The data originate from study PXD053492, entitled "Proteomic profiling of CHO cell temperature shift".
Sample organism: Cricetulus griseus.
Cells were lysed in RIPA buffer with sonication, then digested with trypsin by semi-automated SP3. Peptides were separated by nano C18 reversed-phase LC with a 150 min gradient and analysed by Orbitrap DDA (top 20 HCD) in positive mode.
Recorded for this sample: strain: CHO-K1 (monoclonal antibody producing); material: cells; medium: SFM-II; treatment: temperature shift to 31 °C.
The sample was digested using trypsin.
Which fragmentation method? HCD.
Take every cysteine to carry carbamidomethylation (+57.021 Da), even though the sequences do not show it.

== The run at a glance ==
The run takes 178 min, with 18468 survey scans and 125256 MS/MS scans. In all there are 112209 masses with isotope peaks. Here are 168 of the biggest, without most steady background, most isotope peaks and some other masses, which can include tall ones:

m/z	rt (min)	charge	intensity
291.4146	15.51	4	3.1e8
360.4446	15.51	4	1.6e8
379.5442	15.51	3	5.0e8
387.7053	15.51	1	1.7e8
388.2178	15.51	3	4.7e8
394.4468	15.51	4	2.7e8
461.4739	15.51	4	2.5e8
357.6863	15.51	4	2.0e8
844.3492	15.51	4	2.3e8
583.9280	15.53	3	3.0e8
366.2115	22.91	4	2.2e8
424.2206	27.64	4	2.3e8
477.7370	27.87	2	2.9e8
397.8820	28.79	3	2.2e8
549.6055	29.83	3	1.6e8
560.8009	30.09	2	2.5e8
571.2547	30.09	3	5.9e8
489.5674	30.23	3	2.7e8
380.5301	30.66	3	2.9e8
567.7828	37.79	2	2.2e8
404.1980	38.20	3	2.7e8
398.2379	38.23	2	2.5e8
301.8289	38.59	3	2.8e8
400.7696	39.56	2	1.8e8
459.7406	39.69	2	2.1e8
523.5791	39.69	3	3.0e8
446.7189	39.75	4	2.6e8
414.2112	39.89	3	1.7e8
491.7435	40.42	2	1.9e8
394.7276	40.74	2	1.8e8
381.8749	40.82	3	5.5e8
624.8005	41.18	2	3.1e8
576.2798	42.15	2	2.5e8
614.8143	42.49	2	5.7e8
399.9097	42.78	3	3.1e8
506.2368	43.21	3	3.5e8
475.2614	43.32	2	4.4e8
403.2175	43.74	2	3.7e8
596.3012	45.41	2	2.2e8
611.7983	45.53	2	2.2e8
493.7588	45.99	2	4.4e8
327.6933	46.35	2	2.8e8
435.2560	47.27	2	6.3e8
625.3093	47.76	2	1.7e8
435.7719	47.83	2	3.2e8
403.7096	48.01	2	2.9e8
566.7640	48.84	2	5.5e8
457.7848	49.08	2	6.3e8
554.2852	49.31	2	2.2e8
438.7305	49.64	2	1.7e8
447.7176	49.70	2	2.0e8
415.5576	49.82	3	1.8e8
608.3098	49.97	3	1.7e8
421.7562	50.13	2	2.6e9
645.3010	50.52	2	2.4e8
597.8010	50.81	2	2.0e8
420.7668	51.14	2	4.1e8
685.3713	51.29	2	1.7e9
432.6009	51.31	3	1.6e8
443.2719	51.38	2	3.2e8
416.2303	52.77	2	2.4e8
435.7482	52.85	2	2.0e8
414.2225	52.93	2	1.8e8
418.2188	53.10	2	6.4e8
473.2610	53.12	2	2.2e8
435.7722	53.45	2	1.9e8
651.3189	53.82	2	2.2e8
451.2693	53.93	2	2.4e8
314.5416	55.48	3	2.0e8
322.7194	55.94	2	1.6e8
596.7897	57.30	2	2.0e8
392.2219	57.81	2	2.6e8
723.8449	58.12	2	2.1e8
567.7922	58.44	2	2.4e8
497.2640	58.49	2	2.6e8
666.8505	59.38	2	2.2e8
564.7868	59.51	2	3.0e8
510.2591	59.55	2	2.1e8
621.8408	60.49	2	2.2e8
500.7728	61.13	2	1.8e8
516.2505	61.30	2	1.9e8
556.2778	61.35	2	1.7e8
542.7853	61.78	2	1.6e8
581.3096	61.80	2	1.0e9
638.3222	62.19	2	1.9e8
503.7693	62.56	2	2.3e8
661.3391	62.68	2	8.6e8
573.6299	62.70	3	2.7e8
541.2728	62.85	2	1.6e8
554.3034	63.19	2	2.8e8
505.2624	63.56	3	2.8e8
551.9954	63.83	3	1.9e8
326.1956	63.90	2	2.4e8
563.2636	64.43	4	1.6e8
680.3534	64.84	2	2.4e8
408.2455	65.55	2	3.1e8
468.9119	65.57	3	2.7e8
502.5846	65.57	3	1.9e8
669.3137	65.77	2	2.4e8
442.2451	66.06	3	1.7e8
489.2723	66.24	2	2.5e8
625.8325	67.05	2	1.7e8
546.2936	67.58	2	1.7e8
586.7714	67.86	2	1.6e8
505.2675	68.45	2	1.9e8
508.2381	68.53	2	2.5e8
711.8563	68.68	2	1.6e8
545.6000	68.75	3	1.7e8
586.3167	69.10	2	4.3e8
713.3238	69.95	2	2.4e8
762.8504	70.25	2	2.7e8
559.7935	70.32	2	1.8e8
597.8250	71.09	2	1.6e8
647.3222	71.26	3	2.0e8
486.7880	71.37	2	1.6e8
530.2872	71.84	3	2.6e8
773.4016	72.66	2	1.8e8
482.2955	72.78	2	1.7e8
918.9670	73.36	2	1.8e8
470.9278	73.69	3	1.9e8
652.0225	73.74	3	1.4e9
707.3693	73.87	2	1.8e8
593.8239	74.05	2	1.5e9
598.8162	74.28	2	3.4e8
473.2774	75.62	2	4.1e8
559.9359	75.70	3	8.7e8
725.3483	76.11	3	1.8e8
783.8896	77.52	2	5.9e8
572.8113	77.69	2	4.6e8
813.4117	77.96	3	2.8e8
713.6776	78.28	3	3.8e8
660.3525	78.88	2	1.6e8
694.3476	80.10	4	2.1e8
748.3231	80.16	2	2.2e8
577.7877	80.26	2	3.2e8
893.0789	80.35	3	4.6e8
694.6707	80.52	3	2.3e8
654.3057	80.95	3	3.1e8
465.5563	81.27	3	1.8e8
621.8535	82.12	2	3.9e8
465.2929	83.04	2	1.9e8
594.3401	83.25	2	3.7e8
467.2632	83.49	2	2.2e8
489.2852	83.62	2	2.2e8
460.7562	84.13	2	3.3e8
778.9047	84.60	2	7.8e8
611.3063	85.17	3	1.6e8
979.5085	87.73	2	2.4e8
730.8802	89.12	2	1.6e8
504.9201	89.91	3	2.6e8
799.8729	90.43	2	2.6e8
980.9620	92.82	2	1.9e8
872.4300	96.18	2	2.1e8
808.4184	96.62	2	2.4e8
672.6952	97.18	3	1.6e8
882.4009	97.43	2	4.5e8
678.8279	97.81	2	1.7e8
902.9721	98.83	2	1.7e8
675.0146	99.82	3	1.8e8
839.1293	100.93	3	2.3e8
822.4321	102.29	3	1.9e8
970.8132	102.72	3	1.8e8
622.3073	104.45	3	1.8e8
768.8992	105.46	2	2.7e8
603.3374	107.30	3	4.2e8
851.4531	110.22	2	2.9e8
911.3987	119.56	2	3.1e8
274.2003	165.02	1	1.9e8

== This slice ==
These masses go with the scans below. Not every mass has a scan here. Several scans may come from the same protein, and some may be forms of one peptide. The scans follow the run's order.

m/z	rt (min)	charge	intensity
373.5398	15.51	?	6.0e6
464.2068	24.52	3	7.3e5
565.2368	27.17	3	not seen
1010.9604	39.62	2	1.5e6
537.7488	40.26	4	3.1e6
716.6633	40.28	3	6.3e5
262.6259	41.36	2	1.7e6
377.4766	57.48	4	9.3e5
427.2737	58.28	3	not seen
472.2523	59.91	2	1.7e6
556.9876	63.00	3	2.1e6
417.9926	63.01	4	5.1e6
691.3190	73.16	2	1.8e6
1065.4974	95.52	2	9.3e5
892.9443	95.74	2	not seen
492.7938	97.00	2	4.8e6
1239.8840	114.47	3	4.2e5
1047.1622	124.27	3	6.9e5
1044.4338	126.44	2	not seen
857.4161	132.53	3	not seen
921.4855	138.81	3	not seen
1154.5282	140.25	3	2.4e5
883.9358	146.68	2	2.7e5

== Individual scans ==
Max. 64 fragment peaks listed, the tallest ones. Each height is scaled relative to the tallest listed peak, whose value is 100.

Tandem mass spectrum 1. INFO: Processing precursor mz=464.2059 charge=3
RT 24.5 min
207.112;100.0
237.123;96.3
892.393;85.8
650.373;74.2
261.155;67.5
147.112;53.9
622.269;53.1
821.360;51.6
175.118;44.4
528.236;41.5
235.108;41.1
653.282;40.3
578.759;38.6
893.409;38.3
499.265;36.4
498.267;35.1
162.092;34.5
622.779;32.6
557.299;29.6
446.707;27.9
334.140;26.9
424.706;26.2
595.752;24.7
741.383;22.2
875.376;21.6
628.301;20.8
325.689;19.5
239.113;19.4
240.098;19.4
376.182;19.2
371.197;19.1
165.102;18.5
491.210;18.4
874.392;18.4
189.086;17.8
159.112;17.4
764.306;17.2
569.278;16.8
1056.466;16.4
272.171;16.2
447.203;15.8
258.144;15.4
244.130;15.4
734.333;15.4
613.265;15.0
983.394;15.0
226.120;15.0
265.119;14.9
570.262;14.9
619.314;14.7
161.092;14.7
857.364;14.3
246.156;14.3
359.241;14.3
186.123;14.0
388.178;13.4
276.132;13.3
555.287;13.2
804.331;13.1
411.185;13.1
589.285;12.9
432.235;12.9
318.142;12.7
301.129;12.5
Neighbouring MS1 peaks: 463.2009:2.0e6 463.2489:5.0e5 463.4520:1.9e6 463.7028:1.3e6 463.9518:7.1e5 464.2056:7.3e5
Annotated peaks: y1 at 147.11; y2 at 261.16; y3 at 376.18; y4 at 491.21; y6 at 734.33; y7 at 821.36; y7(2+) at 411.19; y8 at 892.39; y8(2+) at 446.71; y9(2+) at 528.24; y10(2+) at 578.76; y11(2+) at 622.27; b2 at 235.11; b5 at 570.26; y2-NH3 at 244.13; y7-NH3 at 804.33; y8-H2O at 874.39; y8-NH3 at 875.38; y11-H2O(2+) at 613.27; b3-H2O at 318.14; a2 at 207.11; internal-ST-CO at 161.09; internal-ST at 189.09; internal-TY-CO at 237.12; internal-TY at 265.12
Putative peptide: FSTYASDKDDNK
Confidence: 0.99
Protein: Zinc finger CCCH domain-containing protein 15 (Zc3h15, A0A3L7HGA2)

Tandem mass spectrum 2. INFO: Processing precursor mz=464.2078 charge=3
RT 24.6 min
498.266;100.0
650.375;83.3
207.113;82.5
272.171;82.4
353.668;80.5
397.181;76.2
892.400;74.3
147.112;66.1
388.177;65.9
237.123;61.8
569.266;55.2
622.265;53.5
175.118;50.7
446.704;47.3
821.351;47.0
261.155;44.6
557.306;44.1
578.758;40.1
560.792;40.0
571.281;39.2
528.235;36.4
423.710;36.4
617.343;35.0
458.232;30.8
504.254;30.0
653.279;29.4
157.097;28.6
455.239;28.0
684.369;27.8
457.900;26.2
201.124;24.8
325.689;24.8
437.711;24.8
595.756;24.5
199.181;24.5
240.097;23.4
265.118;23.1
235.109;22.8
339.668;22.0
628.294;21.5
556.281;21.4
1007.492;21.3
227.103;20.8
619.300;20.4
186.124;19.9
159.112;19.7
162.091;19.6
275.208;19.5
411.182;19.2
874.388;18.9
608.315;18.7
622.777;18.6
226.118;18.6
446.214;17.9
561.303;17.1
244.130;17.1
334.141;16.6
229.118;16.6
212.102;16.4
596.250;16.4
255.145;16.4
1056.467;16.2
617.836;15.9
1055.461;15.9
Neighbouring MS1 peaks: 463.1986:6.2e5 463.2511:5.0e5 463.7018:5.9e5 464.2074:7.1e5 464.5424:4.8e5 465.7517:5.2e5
Same precursor as scan 1 and at about the same time. Recurring here: that scan's b2, y1, y2, y7(2+), y8, y8(2+), y9(2+) and y10(2+).
Annotated peaks: y1 at 147.11; y2 at 261.16; y5 at 619.30; y7(2+) at 411.18; y8 at 892.40; y8(2+) at 446.70; y9 at 1055.46; y9(2+) at 528.24; y10(2+) at 578.76; b2 at 235.11; y2-NH3 at 244.13; y8-H2O at 874.39; a2 at 207.11; y9 M+1 at 1056.47
Putative peptide: FSTYASDKDDNK
Confidence: 0.99
Protein: Zinc finger CCCH domain-containing protein 15 (Zc3h15, A0A3L7HGA2)

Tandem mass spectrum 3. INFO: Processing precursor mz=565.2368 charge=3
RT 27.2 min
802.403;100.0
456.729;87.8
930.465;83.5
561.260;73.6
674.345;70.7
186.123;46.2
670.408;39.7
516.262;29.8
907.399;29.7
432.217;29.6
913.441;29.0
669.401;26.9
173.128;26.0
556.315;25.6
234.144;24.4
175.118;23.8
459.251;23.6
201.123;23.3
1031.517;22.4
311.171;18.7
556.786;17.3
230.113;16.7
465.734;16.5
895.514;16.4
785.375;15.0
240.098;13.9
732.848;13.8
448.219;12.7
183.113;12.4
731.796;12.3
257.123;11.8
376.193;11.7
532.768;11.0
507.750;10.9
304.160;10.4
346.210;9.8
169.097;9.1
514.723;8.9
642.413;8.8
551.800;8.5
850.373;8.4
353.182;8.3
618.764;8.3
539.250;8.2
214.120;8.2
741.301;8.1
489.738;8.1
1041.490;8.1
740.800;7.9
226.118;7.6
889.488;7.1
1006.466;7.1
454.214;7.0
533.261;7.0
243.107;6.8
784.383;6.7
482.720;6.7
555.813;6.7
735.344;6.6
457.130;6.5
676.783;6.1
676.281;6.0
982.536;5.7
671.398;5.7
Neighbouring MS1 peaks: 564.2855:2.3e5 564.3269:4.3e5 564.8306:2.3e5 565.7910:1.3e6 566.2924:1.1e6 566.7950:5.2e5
Annotated peaks: y2 at 234.14; y6 at 735.34; y7 at 850.37; y8 at 907.40; y9 at 1006.47; y10(2+) at 561.26; y11(2+) at 618.76; y12(2+) at 676.28; y13(2+) at 740.80; b2 at 214.12; y4-H2O at 459.25; y13-H2O(2+) at 731.80; a2 at 186.12; y12(2+) M+1 at 676.78; y13(2+) M+1 at 741.30
Putative peptide: NVEDDDVGDEEDKSK
Confidence: 0.99
Protein: Bridge-like lipid transfer protein family member 2 (LOC100761624, A0A8C2LIJ5)
Probably co-isolated: VTQQLEQER, 2+, precursor 565.79. Ions: y1 at 175.12; b2 at 201.12; y2 at 304.16; y3 at 432.22; y5 at 674.35; y6 at 802.40; y7 at 930.47

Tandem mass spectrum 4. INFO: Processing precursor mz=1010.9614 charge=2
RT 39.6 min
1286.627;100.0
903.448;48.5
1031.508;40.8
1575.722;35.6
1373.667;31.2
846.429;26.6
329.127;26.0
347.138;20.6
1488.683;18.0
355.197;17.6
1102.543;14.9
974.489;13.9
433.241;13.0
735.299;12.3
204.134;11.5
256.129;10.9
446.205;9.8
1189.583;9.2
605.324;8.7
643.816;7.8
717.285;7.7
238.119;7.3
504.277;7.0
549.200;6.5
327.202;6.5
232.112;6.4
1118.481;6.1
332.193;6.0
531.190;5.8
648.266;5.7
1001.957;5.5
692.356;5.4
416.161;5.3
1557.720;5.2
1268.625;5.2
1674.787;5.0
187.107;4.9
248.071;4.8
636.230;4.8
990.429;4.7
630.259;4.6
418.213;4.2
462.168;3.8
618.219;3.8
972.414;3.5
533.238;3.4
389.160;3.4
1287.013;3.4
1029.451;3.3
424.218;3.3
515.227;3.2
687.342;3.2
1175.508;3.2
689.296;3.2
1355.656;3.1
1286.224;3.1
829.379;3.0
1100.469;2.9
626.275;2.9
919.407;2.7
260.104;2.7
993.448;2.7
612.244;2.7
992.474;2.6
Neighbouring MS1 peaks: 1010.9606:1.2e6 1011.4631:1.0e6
Annotated peaks: y2 at 204.13; y3 at 332.19; y4 at 433.24; y5 at 504.28; y6 at 605.32; y7 at 692.36; y9 at 846.43; y10 at 903.45; y11 at 974.49; y12 at 1031.51; y13 at 1102.54; y14 at 1189.58; y15 at 1286.63; y15(2+) at 643.82; y16 at 1373.67; y16(2+) at 687.34; y17 at 1488.68; y18 at 1575.72; y19 at 1674.79; b2 at 187.11; b3 at 347.14; b4 at 446.21; b5 at 533.24; b6 at 648.27; b7 at 735.30; b10 at 990.43; b12 at 1118.48; b13 at 1175.51; y15-H2O at 1268.63; y16-H2O at 1355.66; y18-H2O at 1557.72; y19-NH3(2+) at 829.38; b3-H2O at 329.13; b5-H2O at 515.23; b6-H2O at 630.26; b7-H2O at 717.29; b10-H2O at 972.41; b12-H2O at 1100.47; a4 at 418.21; precursor-H2O(2+) at 1001.96; internal-CV-CO at 232.11; internal-PSA-H2O at 238.12; internal-SC at 248.07; internal-PSA at 256.13; internal-CV at 260.10; internal-CVSD at 462.17
Putative peptide: VSCVSDSPSAGAGPGSTATQGK
Confidence: 0.99
Protein: A-kinase anchor protein 2 isoform X6 (Palm2akap2, A0A9J7FIZ3)

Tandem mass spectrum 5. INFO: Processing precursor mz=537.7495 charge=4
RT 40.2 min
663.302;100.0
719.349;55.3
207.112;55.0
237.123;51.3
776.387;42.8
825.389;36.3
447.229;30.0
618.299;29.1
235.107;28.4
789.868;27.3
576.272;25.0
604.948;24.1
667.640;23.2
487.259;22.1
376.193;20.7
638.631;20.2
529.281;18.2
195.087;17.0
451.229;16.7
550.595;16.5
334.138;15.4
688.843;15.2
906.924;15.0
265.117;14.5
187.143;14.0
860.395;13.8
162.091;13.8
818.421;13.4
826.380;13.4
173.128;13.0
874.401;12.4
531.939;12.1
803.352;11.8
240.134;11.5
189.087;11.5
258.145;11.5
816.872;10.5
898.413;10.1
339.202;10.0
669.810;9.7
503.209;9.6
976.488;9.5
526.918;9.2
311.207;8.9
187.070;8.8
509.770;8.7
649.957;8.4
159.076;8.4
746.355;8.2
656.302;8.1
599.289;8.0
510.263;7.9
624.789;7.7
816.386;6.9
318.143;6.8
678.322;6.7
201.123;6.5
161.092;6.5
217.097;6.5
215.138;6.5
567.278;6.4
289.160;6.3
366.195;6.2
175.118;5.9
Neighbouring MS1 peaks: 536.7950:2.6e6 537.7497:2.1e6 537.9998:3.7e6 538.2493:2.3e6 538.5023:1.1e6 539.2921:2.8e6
Relative to scan 2, this peptide measures about 757.37 Da heavier. Shared peaks include scan 2's b2. Shifted by that mass, divided by the ion's charge: that scan's y7(2+) to 789.87 (y15(2+) here), y8(2+) to 825.39 (y16(2+) here), y9(2+) to 906.92 (y17(2+) here).
Annotated peaks: y1 at 175.12; y3 at 289.16; y4 at 376.19; y5 at 447.23; y6 at 576.27; y7 at 663.30; y8 at 776.39; y10(2+) at 509.77; y11(2+) at 567.28; y12(2+) at 624.79; y13(2+) at 688.84; y14(2+) at 746.36; y15(2+) at 789.87; y15(3+) at 526.92; y16(2+) at 825.39; y16(3+) at 550.60; y17(2+) at 906.92; y17(3+) at 604.95; y18(3+) at 638.63; y19(3+) at 667.64; b2 at 235.11; y16-H2O(2+) at 816.39; y16-NH3(2+) at 816.87; y17-NH3(2+) at 898.41; b2-H2O at 217.10; b3-H2O at 318.14; a2 at 207.11; internal-AS at 159.08; internal-ST-CO at 161.09; internal-LS-CO at 173.13; internal-ST at 189.09; internal-LS at 201.12; internal-TY-CO at 237.12; internal-TY at 265.12
Putative peptide: FSTYASDKDDNKLSEASGGR
Confidence: 0.99
Protein: Zinc finger CCCH domain-containing protein 15 (Zc3h15, A0A3L7HGA2)

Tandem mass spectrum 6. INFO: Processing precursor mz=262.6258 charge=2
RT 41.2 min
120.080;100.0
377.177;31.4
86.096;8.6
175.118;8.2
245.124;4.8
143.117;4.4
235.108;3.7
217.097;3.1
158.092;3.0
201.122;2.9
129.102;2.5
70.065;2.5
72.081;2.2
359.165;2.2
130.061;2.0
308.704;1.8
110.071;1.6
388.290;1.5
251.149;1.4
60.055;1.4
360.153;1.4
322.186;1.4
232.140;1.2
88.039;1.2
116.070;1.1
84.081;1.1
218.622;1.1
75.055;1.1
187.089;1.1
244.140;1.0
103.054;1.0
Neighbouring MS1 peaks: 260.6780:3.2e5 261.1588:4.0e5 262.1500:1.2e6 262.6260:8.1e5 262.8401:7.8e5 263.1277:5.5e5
Annotated peaks: none made
Putative peptide: no peptide assigned

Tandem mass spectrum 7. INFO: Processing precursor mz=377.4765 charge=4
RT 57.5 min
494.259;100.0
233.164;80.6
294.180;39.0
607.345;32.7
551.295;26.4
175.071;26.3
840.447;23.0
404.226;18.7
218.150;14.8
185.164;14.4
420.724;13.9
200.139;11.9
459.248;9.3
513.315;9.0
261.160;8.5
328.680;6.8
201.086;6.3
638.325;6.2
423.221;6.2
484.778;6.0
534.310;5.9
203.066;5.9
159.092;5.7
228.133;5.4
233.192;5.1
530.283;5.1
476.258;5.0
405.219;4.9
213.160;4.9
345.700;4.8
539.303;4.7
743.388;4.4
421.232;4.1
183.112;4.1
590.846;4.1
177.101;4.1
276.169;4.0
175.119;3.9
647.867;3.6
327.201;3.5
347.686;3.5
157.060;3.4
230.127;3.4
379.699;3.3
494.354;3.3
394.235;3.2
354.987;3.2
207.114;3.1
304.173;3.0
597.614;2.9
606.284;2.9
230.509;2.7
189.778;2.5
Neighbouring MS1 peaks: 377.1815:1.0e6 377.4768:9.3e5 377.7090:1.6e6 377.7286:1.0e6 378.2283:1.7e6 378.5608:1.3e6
Annotated peaks: y1 at 175.12; y3 at 459.25; y3(2+) at 230.13; y4 at 530.28; y6 at 743.39; y7 at 840.45; y7(2+) at 420.72; y8(2+) at 484.78; y9(2+) at 534.31; y10(2+) at 590.85; y10(3+) at 394.24; y11(2+) at 647.87; b2 at 213.16; b3 at 327.20; y8-NH3(2+) at 476.26; a2 at 185.16
Putative peptide: VLNIVKPNVAHFR
Confidence: 0.99
Protein: Phosphatidate cytidylyltransferase, mitochondrial (Tamm41, G3HVG5)

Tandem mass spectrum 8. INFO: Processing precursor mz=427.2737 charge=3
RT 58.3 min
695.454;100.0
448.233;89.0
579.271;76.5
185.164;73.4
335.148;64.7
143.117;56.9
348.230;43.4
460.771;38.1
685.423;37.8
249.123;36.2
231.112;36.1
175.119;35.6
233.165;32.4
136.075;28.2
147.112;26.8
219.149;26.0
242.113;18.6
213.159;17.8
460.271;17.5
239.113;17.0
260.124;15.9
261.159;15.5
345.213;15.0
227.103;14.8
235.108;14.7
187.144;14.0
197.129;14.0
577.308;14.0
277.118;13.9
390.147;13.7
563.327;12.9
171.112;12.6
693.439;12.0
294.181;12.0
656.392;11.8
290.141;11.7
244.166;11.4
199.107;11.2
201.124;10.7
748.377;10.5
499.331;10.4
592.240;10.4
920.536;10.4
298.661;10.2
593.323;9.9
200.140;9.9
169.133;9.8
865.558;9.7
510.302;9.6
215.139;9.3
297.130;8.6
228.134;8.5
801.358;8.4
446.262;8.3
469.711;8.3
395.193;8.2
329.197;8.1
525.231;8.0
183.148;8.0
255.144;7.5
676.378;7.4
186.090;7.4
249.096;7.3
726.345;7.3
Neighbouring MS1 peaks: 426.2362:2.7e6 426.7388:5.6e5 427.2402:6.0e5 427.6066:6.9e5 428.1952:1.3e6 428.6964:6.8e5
Annotated peaks: y1 at 175.12; y4 at 499.33; y6 at 695.45; y6(2+) at 348.23; y8 at 865.56; b2 at 213.16; y2-NH3 at 255.14; a2 at 185.16; internal-TTG-H2O at 242.11; internal-TTG at 260.12
Putative peptide: LVTTGIPVVKPR
Confidence: 0.90
Protein: Bridge-like lipid transfer protein family member 2 (LOC100761624, A0A8C2LIJ5)

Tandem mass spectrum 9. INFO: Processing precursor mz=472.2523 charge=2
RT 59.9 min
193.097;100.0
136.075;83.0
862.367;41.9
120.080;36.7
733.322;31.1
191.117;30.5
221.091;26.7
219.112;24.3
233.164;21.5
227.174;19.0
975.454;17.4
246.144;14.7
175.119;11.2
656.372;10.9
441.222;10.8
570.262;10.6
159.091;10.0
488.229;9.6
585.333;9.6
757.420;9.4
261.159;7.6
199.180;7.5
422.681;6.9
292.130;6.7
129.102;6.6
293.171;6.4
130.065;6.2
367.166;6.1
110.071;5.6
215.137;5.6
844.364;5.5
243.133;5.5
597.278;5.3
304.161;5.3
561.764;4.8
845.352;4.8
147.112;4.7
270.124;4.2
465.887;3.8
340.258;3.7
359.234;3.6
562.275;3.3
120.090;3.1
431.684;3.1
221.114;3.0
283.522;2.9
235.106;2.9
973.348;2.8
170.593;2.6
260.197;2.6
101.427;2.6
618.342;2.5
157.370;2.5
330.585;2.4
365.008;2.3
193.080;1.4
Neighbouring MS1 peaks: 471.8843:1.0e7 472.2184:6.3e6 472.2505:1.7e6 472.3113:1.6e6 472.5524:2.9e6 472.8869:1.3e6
Annotated peaks: y1 at 175.12; y5 at 585.33; y5(2+) at 293.17; y6 at 656.37; y7 at 757.42; b2-H2O at 270.12; immonium W at 159.09
Putative peptide: WTAPEALR
Confidence: 0.85
Protein: Tyrosine-protein kinase (Csk, G3IIC0)

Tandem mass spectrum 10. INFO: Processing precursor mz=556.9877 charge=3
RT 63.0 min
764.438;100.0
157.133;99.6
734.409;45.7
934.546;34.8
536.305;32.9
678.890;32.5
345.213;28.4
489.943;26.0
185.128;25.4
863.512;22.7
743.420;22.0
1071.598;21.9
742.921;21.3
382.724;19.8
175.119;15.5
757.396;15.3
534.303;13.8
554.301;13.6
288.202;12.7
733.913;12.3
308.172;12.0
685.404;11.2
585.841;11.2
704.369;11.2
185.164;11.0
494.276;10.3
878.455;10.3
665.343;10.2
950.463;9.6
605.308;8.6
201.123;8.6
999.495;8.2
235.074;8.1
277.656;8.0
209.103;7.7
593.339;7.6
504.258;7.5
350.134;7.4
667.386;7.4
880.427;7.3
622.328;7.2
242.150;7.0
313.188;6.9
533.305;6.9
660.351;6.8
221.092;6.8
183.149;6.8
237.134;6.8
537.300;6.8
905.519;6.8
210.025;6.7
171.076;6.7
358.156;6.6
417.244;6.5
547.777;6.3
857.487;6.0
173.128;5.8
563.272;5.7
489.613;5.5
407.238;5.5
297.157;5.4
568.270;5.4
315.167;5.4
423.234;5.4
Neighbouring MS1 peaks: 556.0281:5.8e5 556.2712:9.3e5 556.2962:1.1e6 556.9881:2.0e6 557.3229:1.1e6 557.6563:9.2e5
Annotated peaks: y1 at 175.12; y2 at 288.20; y3 at 417.24; y4 at 554.30; y4(2+) at 277.66; y5 at 667.39; y6 at 764.44; y6(2+) at 382.72; y7 at 863.51; y8 at 934.55; y9 at 1071.60; y9(2+) at 536.31; y10(2+) at 585.84; y12(2+) at 678.89; y13(2+) at 742.92; b2 at 185.13; b3 at 313.19; b9 at 905.52; y13-H2O(2+) at 733.91; y13-NH3(2+) at 734.41; a2 at 157.13; internal-HA at 209.10; internal-VH at 237.13; internal-LQ at 242.15; internal-QSV-H2O at 297.16; internal-VHA at 308.17; internal-QSV at 315.17; internal-VVHA at 407.24; internal-SVVH at 423.23; y13(2+) M+1 at 743.42
Putative peptide: ALQSVVHAVPLHELR
Confidence: 0.99
Protein: 26S proteasome non-ATPase regulatory subunit 5 (Psmd5, A0A8C2LA61)

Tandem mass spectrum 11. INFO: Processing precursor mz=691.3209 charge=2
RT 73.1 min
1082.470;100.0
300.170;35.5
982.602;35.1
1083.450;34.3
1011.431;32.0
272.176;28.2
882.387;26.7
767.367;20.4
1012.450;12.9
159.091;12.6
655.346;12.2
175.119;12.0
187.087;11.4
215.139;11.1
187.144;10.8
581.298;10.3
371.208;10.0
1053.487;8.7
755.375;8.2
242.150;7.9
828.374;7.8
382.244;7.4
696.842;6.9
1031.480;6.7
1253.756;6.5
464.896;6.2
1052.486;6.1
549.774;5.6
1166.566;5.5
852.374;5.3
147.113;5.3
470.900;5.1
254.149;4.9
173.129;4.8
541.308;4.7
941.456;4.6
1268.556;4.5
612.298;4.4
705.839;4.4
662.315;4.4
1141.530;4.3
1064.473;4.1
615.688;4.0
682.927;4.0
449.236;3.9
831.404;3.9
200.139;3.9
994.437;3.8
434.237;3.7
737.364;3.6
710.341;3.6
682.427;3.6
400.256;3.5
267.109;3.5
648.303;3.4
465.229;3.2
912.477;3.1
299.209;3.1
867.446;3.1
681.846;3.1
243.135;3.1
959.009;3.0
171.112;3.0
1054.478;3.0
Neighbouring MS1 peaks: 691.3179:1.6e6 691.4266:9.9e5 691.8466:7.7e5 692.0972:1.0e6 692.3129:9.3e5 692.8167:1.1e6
Annotated peaks: y1 at 175.12; y4 at 434.24; y5 at 581.30; y6 at 710.34; y7 at 767.37; y8 at 882.39; y9 at 1011.43; y10 at 1082.47; y11 at 1268.56; b2 at 300.17; b3 at 371.21; y10-H2O at 1064.47; a2 at 272.18; immonium W at 159.09
Putative peptide: LWAEDGEFTSAR
Confidence: 0.99
Protein: A-kinase anchor protein 2 isoform X6 (Palm2akap2, A0A9J7FIZ3)

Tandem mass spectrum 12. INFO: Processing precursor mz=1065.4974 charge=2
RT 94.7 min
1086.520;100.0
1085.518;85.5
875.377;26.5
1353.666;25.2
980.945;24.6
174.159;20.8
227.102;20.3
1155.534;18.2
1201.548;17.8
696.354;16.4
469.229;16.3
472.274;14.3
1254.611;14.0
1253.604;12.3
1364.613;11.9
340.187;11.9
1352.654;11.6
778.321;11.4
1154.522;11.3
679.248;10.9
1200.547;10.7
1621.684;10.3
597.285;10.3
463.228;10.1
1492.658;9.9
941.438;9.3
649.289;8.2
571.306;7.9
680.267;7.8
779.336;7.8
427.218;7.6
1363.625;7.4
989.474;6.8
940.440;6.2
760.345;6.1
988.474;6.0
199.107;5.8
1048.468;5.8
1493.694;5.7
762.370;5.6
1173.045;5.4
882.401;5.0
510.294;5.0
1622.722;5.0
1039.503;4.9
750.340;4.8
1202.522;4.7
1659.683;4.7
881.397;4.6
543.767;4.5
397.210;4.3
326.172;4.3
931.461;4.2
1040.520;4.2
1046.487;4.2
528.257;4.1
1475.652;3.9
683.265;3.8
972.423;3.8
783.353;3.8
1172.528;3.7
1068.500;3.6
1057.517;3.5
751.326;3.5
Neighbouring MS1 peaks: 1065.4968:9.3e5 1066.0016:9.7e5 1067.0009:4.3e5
Annotated peaks: y4 at 463.23; y6 at 649.29; y7 at 762.37; y9 at 988.47; y10 at 1085.52; y11 at 1200.55; y12 at 1363.63; b4 at 397.21; b5 at 510.29; y10-NH3 at 1068.50; y9 M+1 at 989.47; y10 M+1 at 1086.52
Putative peptide: GIPELEQYDPPELADNSSR
Confidence: 0.98
Protein: N-terminal kinase-like protein (Scyl1, G3IGT2)

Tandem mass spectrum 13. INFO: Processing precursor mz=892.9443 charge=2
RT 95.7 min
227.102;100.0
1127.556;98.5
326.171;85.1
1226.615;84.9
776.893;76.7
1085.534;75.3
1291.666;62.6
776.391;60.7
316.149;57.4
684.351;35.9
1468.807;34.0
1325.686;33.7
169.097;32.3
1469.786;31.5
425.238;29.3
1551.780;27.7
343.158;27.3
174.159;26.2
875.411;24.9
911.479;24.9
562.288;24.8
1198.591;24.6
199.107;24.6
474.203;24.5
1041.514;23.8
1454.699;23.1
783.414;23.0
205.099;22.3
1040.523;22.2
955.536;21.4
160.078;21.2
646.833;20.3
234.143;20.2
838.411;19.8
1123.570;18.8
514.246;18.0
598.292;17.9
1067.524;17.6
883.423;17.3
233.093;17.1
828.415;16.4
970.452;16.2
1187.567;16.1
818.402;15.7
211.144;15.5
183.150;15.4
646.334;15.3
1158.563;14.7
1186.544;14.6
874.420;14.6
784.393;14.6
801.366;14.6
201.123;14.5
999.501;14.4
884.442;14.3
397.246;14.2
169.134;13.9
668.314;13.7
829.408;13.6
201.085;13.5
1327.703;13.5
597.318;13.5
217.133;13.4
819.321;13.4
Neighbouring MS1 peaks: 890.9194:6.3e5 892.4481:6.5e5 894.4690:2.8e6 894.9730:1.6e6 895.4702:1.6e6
Annotated peaks: none made
Putative peptide: unassigned

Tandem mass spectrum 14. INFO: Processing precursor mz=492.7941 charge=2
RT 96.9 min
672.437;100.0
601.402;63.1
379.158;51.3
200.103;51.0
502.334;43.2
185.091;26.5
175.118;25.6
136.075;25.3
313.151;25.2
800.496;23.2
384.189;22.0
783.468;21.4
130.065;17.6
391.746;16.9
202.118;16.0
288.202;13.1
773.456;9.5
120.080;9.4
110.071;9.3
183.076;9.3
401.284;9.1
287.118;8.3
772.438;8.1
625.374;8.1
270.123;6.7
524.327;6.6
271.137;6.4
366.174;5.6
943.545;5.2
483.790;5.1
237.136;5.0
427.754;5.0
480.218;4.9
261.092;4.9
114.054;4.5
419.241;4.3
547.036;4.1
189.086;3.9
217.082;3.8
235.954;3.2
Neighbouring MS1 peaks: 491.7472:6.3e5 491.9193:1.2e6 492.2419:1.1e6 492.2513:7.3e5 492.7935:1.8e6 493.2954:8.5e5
Annotated peaks: y1 at 175.12; y2 at 288.20; y3 at 401.28; y4 at 502.33; y5 at 601.40; y6 at 672.44; y7 at 800.50; b1 at 114.05; b2 at 185.09; b3 at 313.15; b4 at 384.19; y7-NH3 at 783.47; y7-H2O(2+) at 391.75; y8-NH3(2+) at 427.75; b4-H2O at 366.17; precursor-H2O(2+) at 483.79; internal-AQ at 200.10; internal-AQA at 271.14
Putative peptide: [Acetyl]-AAQAVTLLR
Confidence: 0.99
Protein: 26S proteasome non-ATPase regulatory subunit 5 (Psmd5, A0A8C2LA61)

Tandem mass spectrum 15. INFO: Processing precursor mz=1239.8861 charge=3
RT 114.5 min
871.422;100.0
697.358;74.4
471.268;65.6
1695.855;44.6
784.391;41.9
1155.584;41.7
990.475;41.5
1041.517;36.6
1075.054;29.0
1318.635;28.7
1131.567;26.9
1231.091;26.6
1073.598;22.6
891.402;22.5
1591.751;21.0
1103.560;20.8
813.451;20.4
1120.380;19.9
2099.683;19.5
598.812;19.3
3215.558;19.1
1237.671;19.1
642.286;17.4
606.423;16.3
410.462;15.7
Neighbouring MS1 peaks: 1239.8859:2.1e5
Annotated peaks: y5 at 471.27; y7 at 697.36; y8 at 784.39; y9 at 871.42; y11 at 1041.52; y12 at 1155.58; y13 at 1318.64; y16 at 1591.75; b7 at 891.40; b8 at 990.48; b9 at 1103.56
Putative peptide: EIQYLDEVLEANCCDSSVDGTYNGISSPEPGAAR at M+1
Confidence: 0.85
Protein: A-kinase anchor protein 2 isoform X6 (Palm2akap2, A0A9J7FIZ3)

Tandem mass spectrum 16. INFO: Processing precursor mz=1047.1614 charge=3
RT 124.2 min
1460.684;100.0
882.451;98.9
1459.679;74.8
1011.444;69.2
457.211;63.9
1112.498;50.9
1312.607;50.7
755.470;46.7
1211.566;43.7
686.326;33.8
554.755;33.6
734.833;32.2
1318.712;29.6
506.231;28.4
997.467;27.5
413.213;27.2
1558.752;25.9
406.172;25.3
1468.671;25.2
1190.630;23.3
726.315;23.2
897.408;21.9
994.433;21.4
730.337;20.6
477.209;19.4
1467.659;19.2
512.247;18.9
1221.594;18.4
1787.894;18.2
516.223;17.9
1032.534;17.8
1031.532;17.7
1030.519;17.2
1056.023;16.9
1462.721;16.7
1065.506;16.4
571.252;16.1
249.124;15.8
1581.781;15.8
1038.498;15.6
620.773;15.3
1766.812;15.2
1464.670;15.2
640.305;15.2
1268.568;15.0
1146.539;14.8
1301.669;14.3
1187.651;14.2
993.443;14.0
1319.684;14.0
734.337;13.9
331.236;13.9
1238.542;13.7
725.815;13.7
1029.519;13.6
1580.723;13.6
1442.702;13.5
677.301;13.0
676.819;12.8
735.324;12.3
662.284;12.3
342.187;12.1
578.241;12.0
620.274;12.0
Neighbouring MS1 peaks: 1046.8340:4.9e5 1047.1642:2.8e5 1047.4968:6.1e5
Annotated peaks: y3 at 413.21; y5 at 686.33; y7 at 882.45; y8 at 997.47; y9 at 1112.50; y10 at 1211.57; y11 at 1312.61; y12 at 1459.68; y12(2+) at 730.34; y13 at 1558.75; b6 at 512.25; b7 at 640.31; b9 at 897.41; b10 at 1011.44; b14 at 1467.66; b15 at 1580.72; y18-NH3(2+) at 1056.02; b10-H2O at 993.44; b10-NH3 at 994.43; internal-FT at 249.12; internal-PMLD at 457.21; y12 M+1 at 1460.68; b14 M+1 at 1468.67
Putative peptide: QAGPSAQQENPMLDLVFTVDDPVSWHEK at M+1
Confidence: 0.99
Protein: Phosphatidate cytidylyltransferase, mitochondrial (Tamm41, G3HVG5)

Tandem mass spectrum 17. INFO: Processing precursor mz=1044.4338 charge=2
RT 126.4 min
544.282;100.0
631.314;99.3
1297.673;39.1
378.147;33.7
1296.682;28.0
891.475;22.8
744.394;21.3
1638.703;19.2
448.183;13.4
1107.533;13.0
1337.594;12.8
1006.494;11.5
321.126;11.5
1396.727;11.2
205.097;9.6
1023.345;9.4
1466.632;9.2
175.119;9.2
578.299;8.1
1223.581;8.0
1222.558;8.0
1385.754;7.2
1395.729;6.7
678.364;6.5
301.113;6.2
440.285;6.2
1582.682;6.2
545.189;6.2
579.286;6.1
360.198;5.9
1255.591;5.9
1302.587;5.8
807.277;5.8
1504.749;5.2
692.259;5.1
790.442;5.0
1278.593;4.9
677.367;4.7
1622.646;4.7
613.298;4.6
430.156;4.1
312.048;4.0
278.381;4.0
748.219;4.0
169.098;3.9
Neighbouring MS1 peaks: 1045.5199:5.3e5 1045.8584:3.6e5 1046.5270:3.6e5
Annotated peaks: none made
Putative peptide: unidentified

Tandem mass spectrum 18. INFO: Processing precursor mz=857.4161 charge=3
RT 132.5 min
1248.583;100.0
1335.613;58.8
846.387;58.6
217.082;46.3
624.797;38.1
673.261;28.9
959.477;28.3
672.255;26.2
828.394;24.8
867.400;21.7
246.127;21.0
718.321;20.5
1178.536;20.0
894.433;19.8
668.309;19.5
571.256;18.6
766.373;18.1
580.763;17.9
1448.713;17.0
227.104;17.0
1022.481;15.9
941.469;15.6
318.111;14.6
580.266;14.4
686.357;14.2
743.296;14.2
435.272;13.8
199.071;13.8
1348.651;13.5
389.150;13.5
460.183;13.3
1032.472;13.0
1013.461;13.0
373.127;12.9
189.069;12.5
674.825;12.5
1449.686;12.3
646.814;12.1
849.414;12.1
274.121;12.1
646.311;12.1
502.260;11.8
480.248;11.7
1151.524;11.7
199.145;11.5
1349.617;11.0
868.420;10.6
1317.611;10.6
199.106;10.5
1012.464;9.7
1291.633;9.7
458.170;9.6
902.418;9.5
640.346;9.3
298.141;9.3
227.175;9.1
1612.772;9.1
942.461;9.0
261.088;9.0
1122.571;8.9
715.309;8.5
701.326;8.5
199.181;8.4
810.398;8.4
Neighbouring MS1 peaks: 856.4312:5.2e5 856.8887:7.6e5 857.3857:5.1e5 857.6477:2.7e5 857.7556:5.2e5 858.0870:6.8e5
Annotated peaks: y3 at 435.27; y6 at 766.37; y7 at 894.43; y8 at 1022.48; y9 at 1151.52; y10 at 1248.58; y10(2+) at 624.80; y11 at 1335.61; y11(2+) at 668.31; y12 at 1448.71; b2 at 274.12; b3 at 389.15; b4 at 460.18; b8 at 846.39; b9 at 959.48; b10 at 1122.57; y11-H2O at 1317.61; b7-H2O at 715.31; b8-H2O at 828.39; b9-H2O at 941.47; a2 at 246.13; internal-TD-H2O at 199.07; internal-PE-CO at 199.11; internal-LL-CO at 199.18; internal-TD at 217.08; internal-PE at 227.10; internal-LL at 227.18
Putative peptide: CLDAVSSLLYLSPEQQTDDFLR
Confidence: 0.99
Protein: 26S proteasome non-ATPase regulatory subunit 5 (Psmd5, A0A8C2LA61)

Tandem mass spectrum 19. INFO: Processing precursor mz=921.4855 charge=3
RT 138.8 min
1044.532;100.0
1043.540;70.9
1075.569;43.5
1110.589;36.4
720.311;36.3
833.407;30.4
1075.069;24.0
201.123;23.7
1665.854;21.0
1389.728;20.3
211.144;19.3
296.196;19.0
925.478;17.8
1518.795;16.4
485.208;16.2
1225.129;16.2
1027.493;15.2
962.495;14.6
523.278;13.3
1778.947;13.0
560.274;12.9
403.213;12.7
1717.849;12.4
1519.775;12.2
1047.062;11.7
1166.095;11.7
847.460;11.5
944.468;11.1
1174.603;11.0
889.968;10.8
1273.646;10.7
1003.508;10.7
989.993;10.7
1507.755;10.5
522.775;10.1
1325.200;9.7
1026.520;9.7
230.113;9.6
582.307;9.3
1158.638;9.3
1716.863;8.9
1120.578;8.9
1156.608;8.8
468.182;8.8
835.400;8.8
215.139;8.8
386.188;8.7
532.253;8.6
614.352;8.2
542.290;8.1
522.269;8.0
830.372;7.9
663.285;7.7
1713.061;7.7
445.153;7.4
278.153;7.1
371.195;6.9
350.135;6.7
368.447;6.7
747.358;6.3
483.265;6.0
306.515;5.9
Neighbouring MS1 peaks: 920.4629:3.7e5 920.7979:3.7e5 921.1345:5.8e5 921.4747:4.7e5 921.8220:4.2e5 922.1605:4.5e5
Annotated peaks: y2 at 278.15; y7 at 847.46; y8 at 962.50; y9 at 1075.57; y12 at 1389.73; y13 at 1518.80; y14 at 1665.85; y15 at 1778.95; y15(2+) at 889.97; y16(2+) at 925.48; y17(2+) at 989.99; y19(2+) at 1075.07; y20(2+) at 1110.59; y21(2+) at 1174.60; y22(2+) at 1225.13; y24(2+) at 1325.20; b2 at 201.12; b6 at 614.35; y8-H2O at 944.47; y21-NH3(2+) at 1166.10; b3-H2O at 296.20
Putative peptide: ISLTQAGLEALFESNLLDDLKNVMK
Confidence: 0.99
Protein: 26S proteasome non-ATPase regulatory subunit 5 (Psmd5, A0A8C2LA61)
Probably co-isolated: NNGQAPFTITPIFSDLPILGMEPMR, 3+, precursor 920.46. Ions: y3 at 403.21; b5 at 485.21; y4 at 532.25; y6 at 720.31; b8 at 830.37; y9 at 1043.54; b16 at 1716.86

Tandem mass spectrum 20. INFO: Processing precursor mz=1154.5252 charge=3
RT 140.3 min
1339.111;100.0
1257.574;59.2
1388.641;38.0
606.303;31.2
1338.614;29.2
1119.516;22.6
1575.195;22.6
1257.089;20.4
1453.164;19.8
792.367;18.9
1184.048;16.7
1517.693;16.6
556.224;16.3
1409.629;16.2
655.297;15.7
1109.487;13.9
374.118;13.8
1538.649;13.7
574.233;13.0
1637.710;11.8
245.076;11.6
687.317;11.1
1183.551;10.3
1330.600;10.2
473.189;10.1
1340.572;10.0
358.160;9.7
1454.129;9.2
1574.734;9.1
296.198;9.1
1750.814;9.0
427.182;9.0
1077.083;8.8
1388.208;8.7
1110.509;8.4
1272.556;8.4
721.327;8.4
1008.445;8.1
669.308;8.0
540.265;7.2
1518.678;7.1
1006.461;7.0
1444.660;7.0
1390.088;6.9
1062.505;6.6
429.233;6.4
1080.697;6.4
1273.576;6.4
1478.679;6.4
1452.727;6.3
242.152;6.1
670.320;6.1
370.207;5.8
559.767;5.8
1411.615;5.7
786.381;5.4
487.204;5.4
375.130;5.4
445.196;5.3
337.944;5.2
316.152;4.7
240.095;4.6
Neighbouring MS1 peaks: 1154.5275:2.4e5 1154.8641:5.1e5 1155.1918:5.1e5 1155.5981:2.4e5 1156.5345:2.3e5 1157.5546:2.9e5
Annotated peaks: y5 at 606.30; y6 at 721.33; y7 at 792.37; y9 at 1008.45; y10 at 1109.49; y11 at 1272.56; y12 at 1409.63; y13 at 1538.65; y14 at 1637.71; y15 at 1750.81; y20(2+) at 1183.55; y21(2+) at 1257.09; y22(2+) at 1338.61; b4 at 429.23; b6 at 687.32; b7 at 786.38; y8-H2O(2+) at 445.20; y19-NH3(2+) at 1110.51; b3-H2O at 296.20; b5-H2O at 540.27; b6-H2O at 669.31; internal-SID at 316.15; internal-IDE at 358.16; internal-DEE at 374.12; internal-DEEV at 473.19; internal-IDEE at 487.20; y20(2+) M+1 at 1184.05
Putative peptide: LSIDEEVYFENLMQLVEHYTTDADGLCTR
Confidence: 0.99
Protein: Tyrosine-protein kinase (Csk, G3IIC0)

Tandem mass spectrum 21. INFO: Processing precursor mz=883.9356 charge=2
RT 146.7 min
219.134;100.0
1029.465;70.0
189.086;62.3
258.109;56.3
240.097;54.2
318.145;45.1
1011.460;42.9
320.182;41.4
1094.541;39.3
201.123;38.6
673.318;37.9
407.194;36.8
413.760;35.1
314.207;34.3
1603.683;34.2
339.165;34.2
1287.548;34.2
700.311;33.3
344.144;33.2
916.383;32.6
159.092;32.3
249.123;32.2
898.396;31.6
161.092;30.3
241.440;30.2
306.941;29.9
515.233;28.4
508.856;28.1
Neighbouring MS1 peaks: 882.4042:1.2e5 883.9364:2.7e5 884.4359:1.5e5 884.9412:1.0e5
Annotated peaks: y2 at 219.13; y3 at 320.18; b2 at 258.11; b6 at 700.31; b8 at 916.38; b9 at 1029.47; y2-H2O at 201.12; b2-H2O at 240.10; b3-H2O at 339.17; b8-H2O at 898.40; b9-H2O at 1011.46; internal-TS-CO at 161.09; internal-TS at 189.09; internal-FT at 249.12; internal-VDE at 344.14; internal-ASFT at 407.19
Putative peptide: EQVDEVTDLLASFTSL
Confidence: 0.90
Protein: Ankyrin repeat domain-containing protein 54 (I79_018546, G3I504)

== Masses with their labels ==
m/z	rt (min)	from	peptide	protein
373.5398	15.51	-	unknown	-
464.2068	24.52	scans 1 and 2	FSTYASDKDDNK	Zc3h15
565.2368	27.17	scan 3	NVEDDDVGDEEDKSK	Bridge-like lipid transfer protein family member 2 (A0A8C2LIJ5)
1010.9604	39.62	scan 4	VSCVSDSPSAGAGPGSTATQGK	Palm2akap2
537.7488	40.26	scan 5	FSTYASDKDDNKLSEASGGR	Zc3h15
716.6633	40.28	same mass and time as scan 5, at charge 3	FSTYASDKDDNKLSEASGGR	Zc3h15
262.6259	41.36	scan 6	unknown	-
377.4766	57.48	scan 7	VLNIVKPNVAHFR	Tamm41
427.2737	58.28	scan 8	LVTTGIPVVKPR	Bridge-like lipid transfer protein family member 2 (A0A8C2LIJ5)
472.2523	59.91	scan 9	WTAPEALR	Csk
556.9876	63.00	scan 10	ALQSVVHAVPLHELR	Psmd5
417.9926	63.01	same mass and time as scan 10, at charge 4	ALQSVVHAVPLHELR	Psmd5
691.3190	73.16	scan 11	LWAEDGEFTSAR	Palm2akap2
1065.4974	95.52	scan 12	GIPELEQYDPPELADNSSR	Scyl1
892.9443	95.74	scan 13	unknown	-
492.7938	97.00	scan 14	[Acetyl]-AAQAVTLLR	Psmd5
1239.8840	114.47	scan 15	EIQYLDEVLEANCCDSSVDGTYNGISSPEPGAAR at M+1	Palm2akap2
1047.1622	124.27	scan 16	QAGPSAQQENPMLDLVFTVDDPVSWHEK at M+1	Tamm41
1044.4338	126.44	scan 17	unknown	-
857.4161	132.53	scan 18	CLDAVSSLLYLSPEQQTDDFLR	Psmd5
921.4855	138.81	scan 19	ISLTQAGLEALFESNLLDDLKNVMK	Psmd5
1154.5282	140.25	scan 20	LSIDEEVYFENLMQLVEHYTTDADGLCTR	Csk
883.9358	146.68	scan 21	EQVDEVTDLLASFTSL	Ankyrin repeat domain-containing protein 54 (G3I504)

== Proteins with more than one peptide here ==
- Scans 1, 2 and 5: 2 peptides of Zinc finger CCCH domain-containing protein 15 (Zc3h15, A0A3L7HGA2). These scans cover residues 355-374 of its 426 residues.
- Scans 3 and 8: 2 peptides of Bridge-like lipid transfer protein family member 2 (LOC100761624, A0A8C2LIJ5). These scans cover residues 2034-2060 of its 2234 residues.
- Scans 4, 11 and 15: 3 peptides of A-kinase anchor protein 2 isoform X6 (Palm2akap2, A0A9J7FIZ3). These scans cover residues 480-513, 833-854 and 870-881 of its 1299 residues.
- Scans 7 and 16: 2 peptides of Phosphatidate cytidylyltransferase, mitochondrial (Tamm41, G3HVG5). These scans cover residues 37-64 and 201-213 of its 337 residues.
- Scans 9 and 20: 2 peptides of Tyrosine-protein kinase (Csk, G3IIC0). These scans cover residues 138-166 and 352-359 of its 450 residues.
- Scans 10, 14, 18 and 19: 4 peptides of 26S proteasome non-ATPase regulatory subunit 5 (Psmd5, A0A8C2LA61). These scans cover residues 2-10, 24-38, 152-176 and 361-382 of its 504 residues.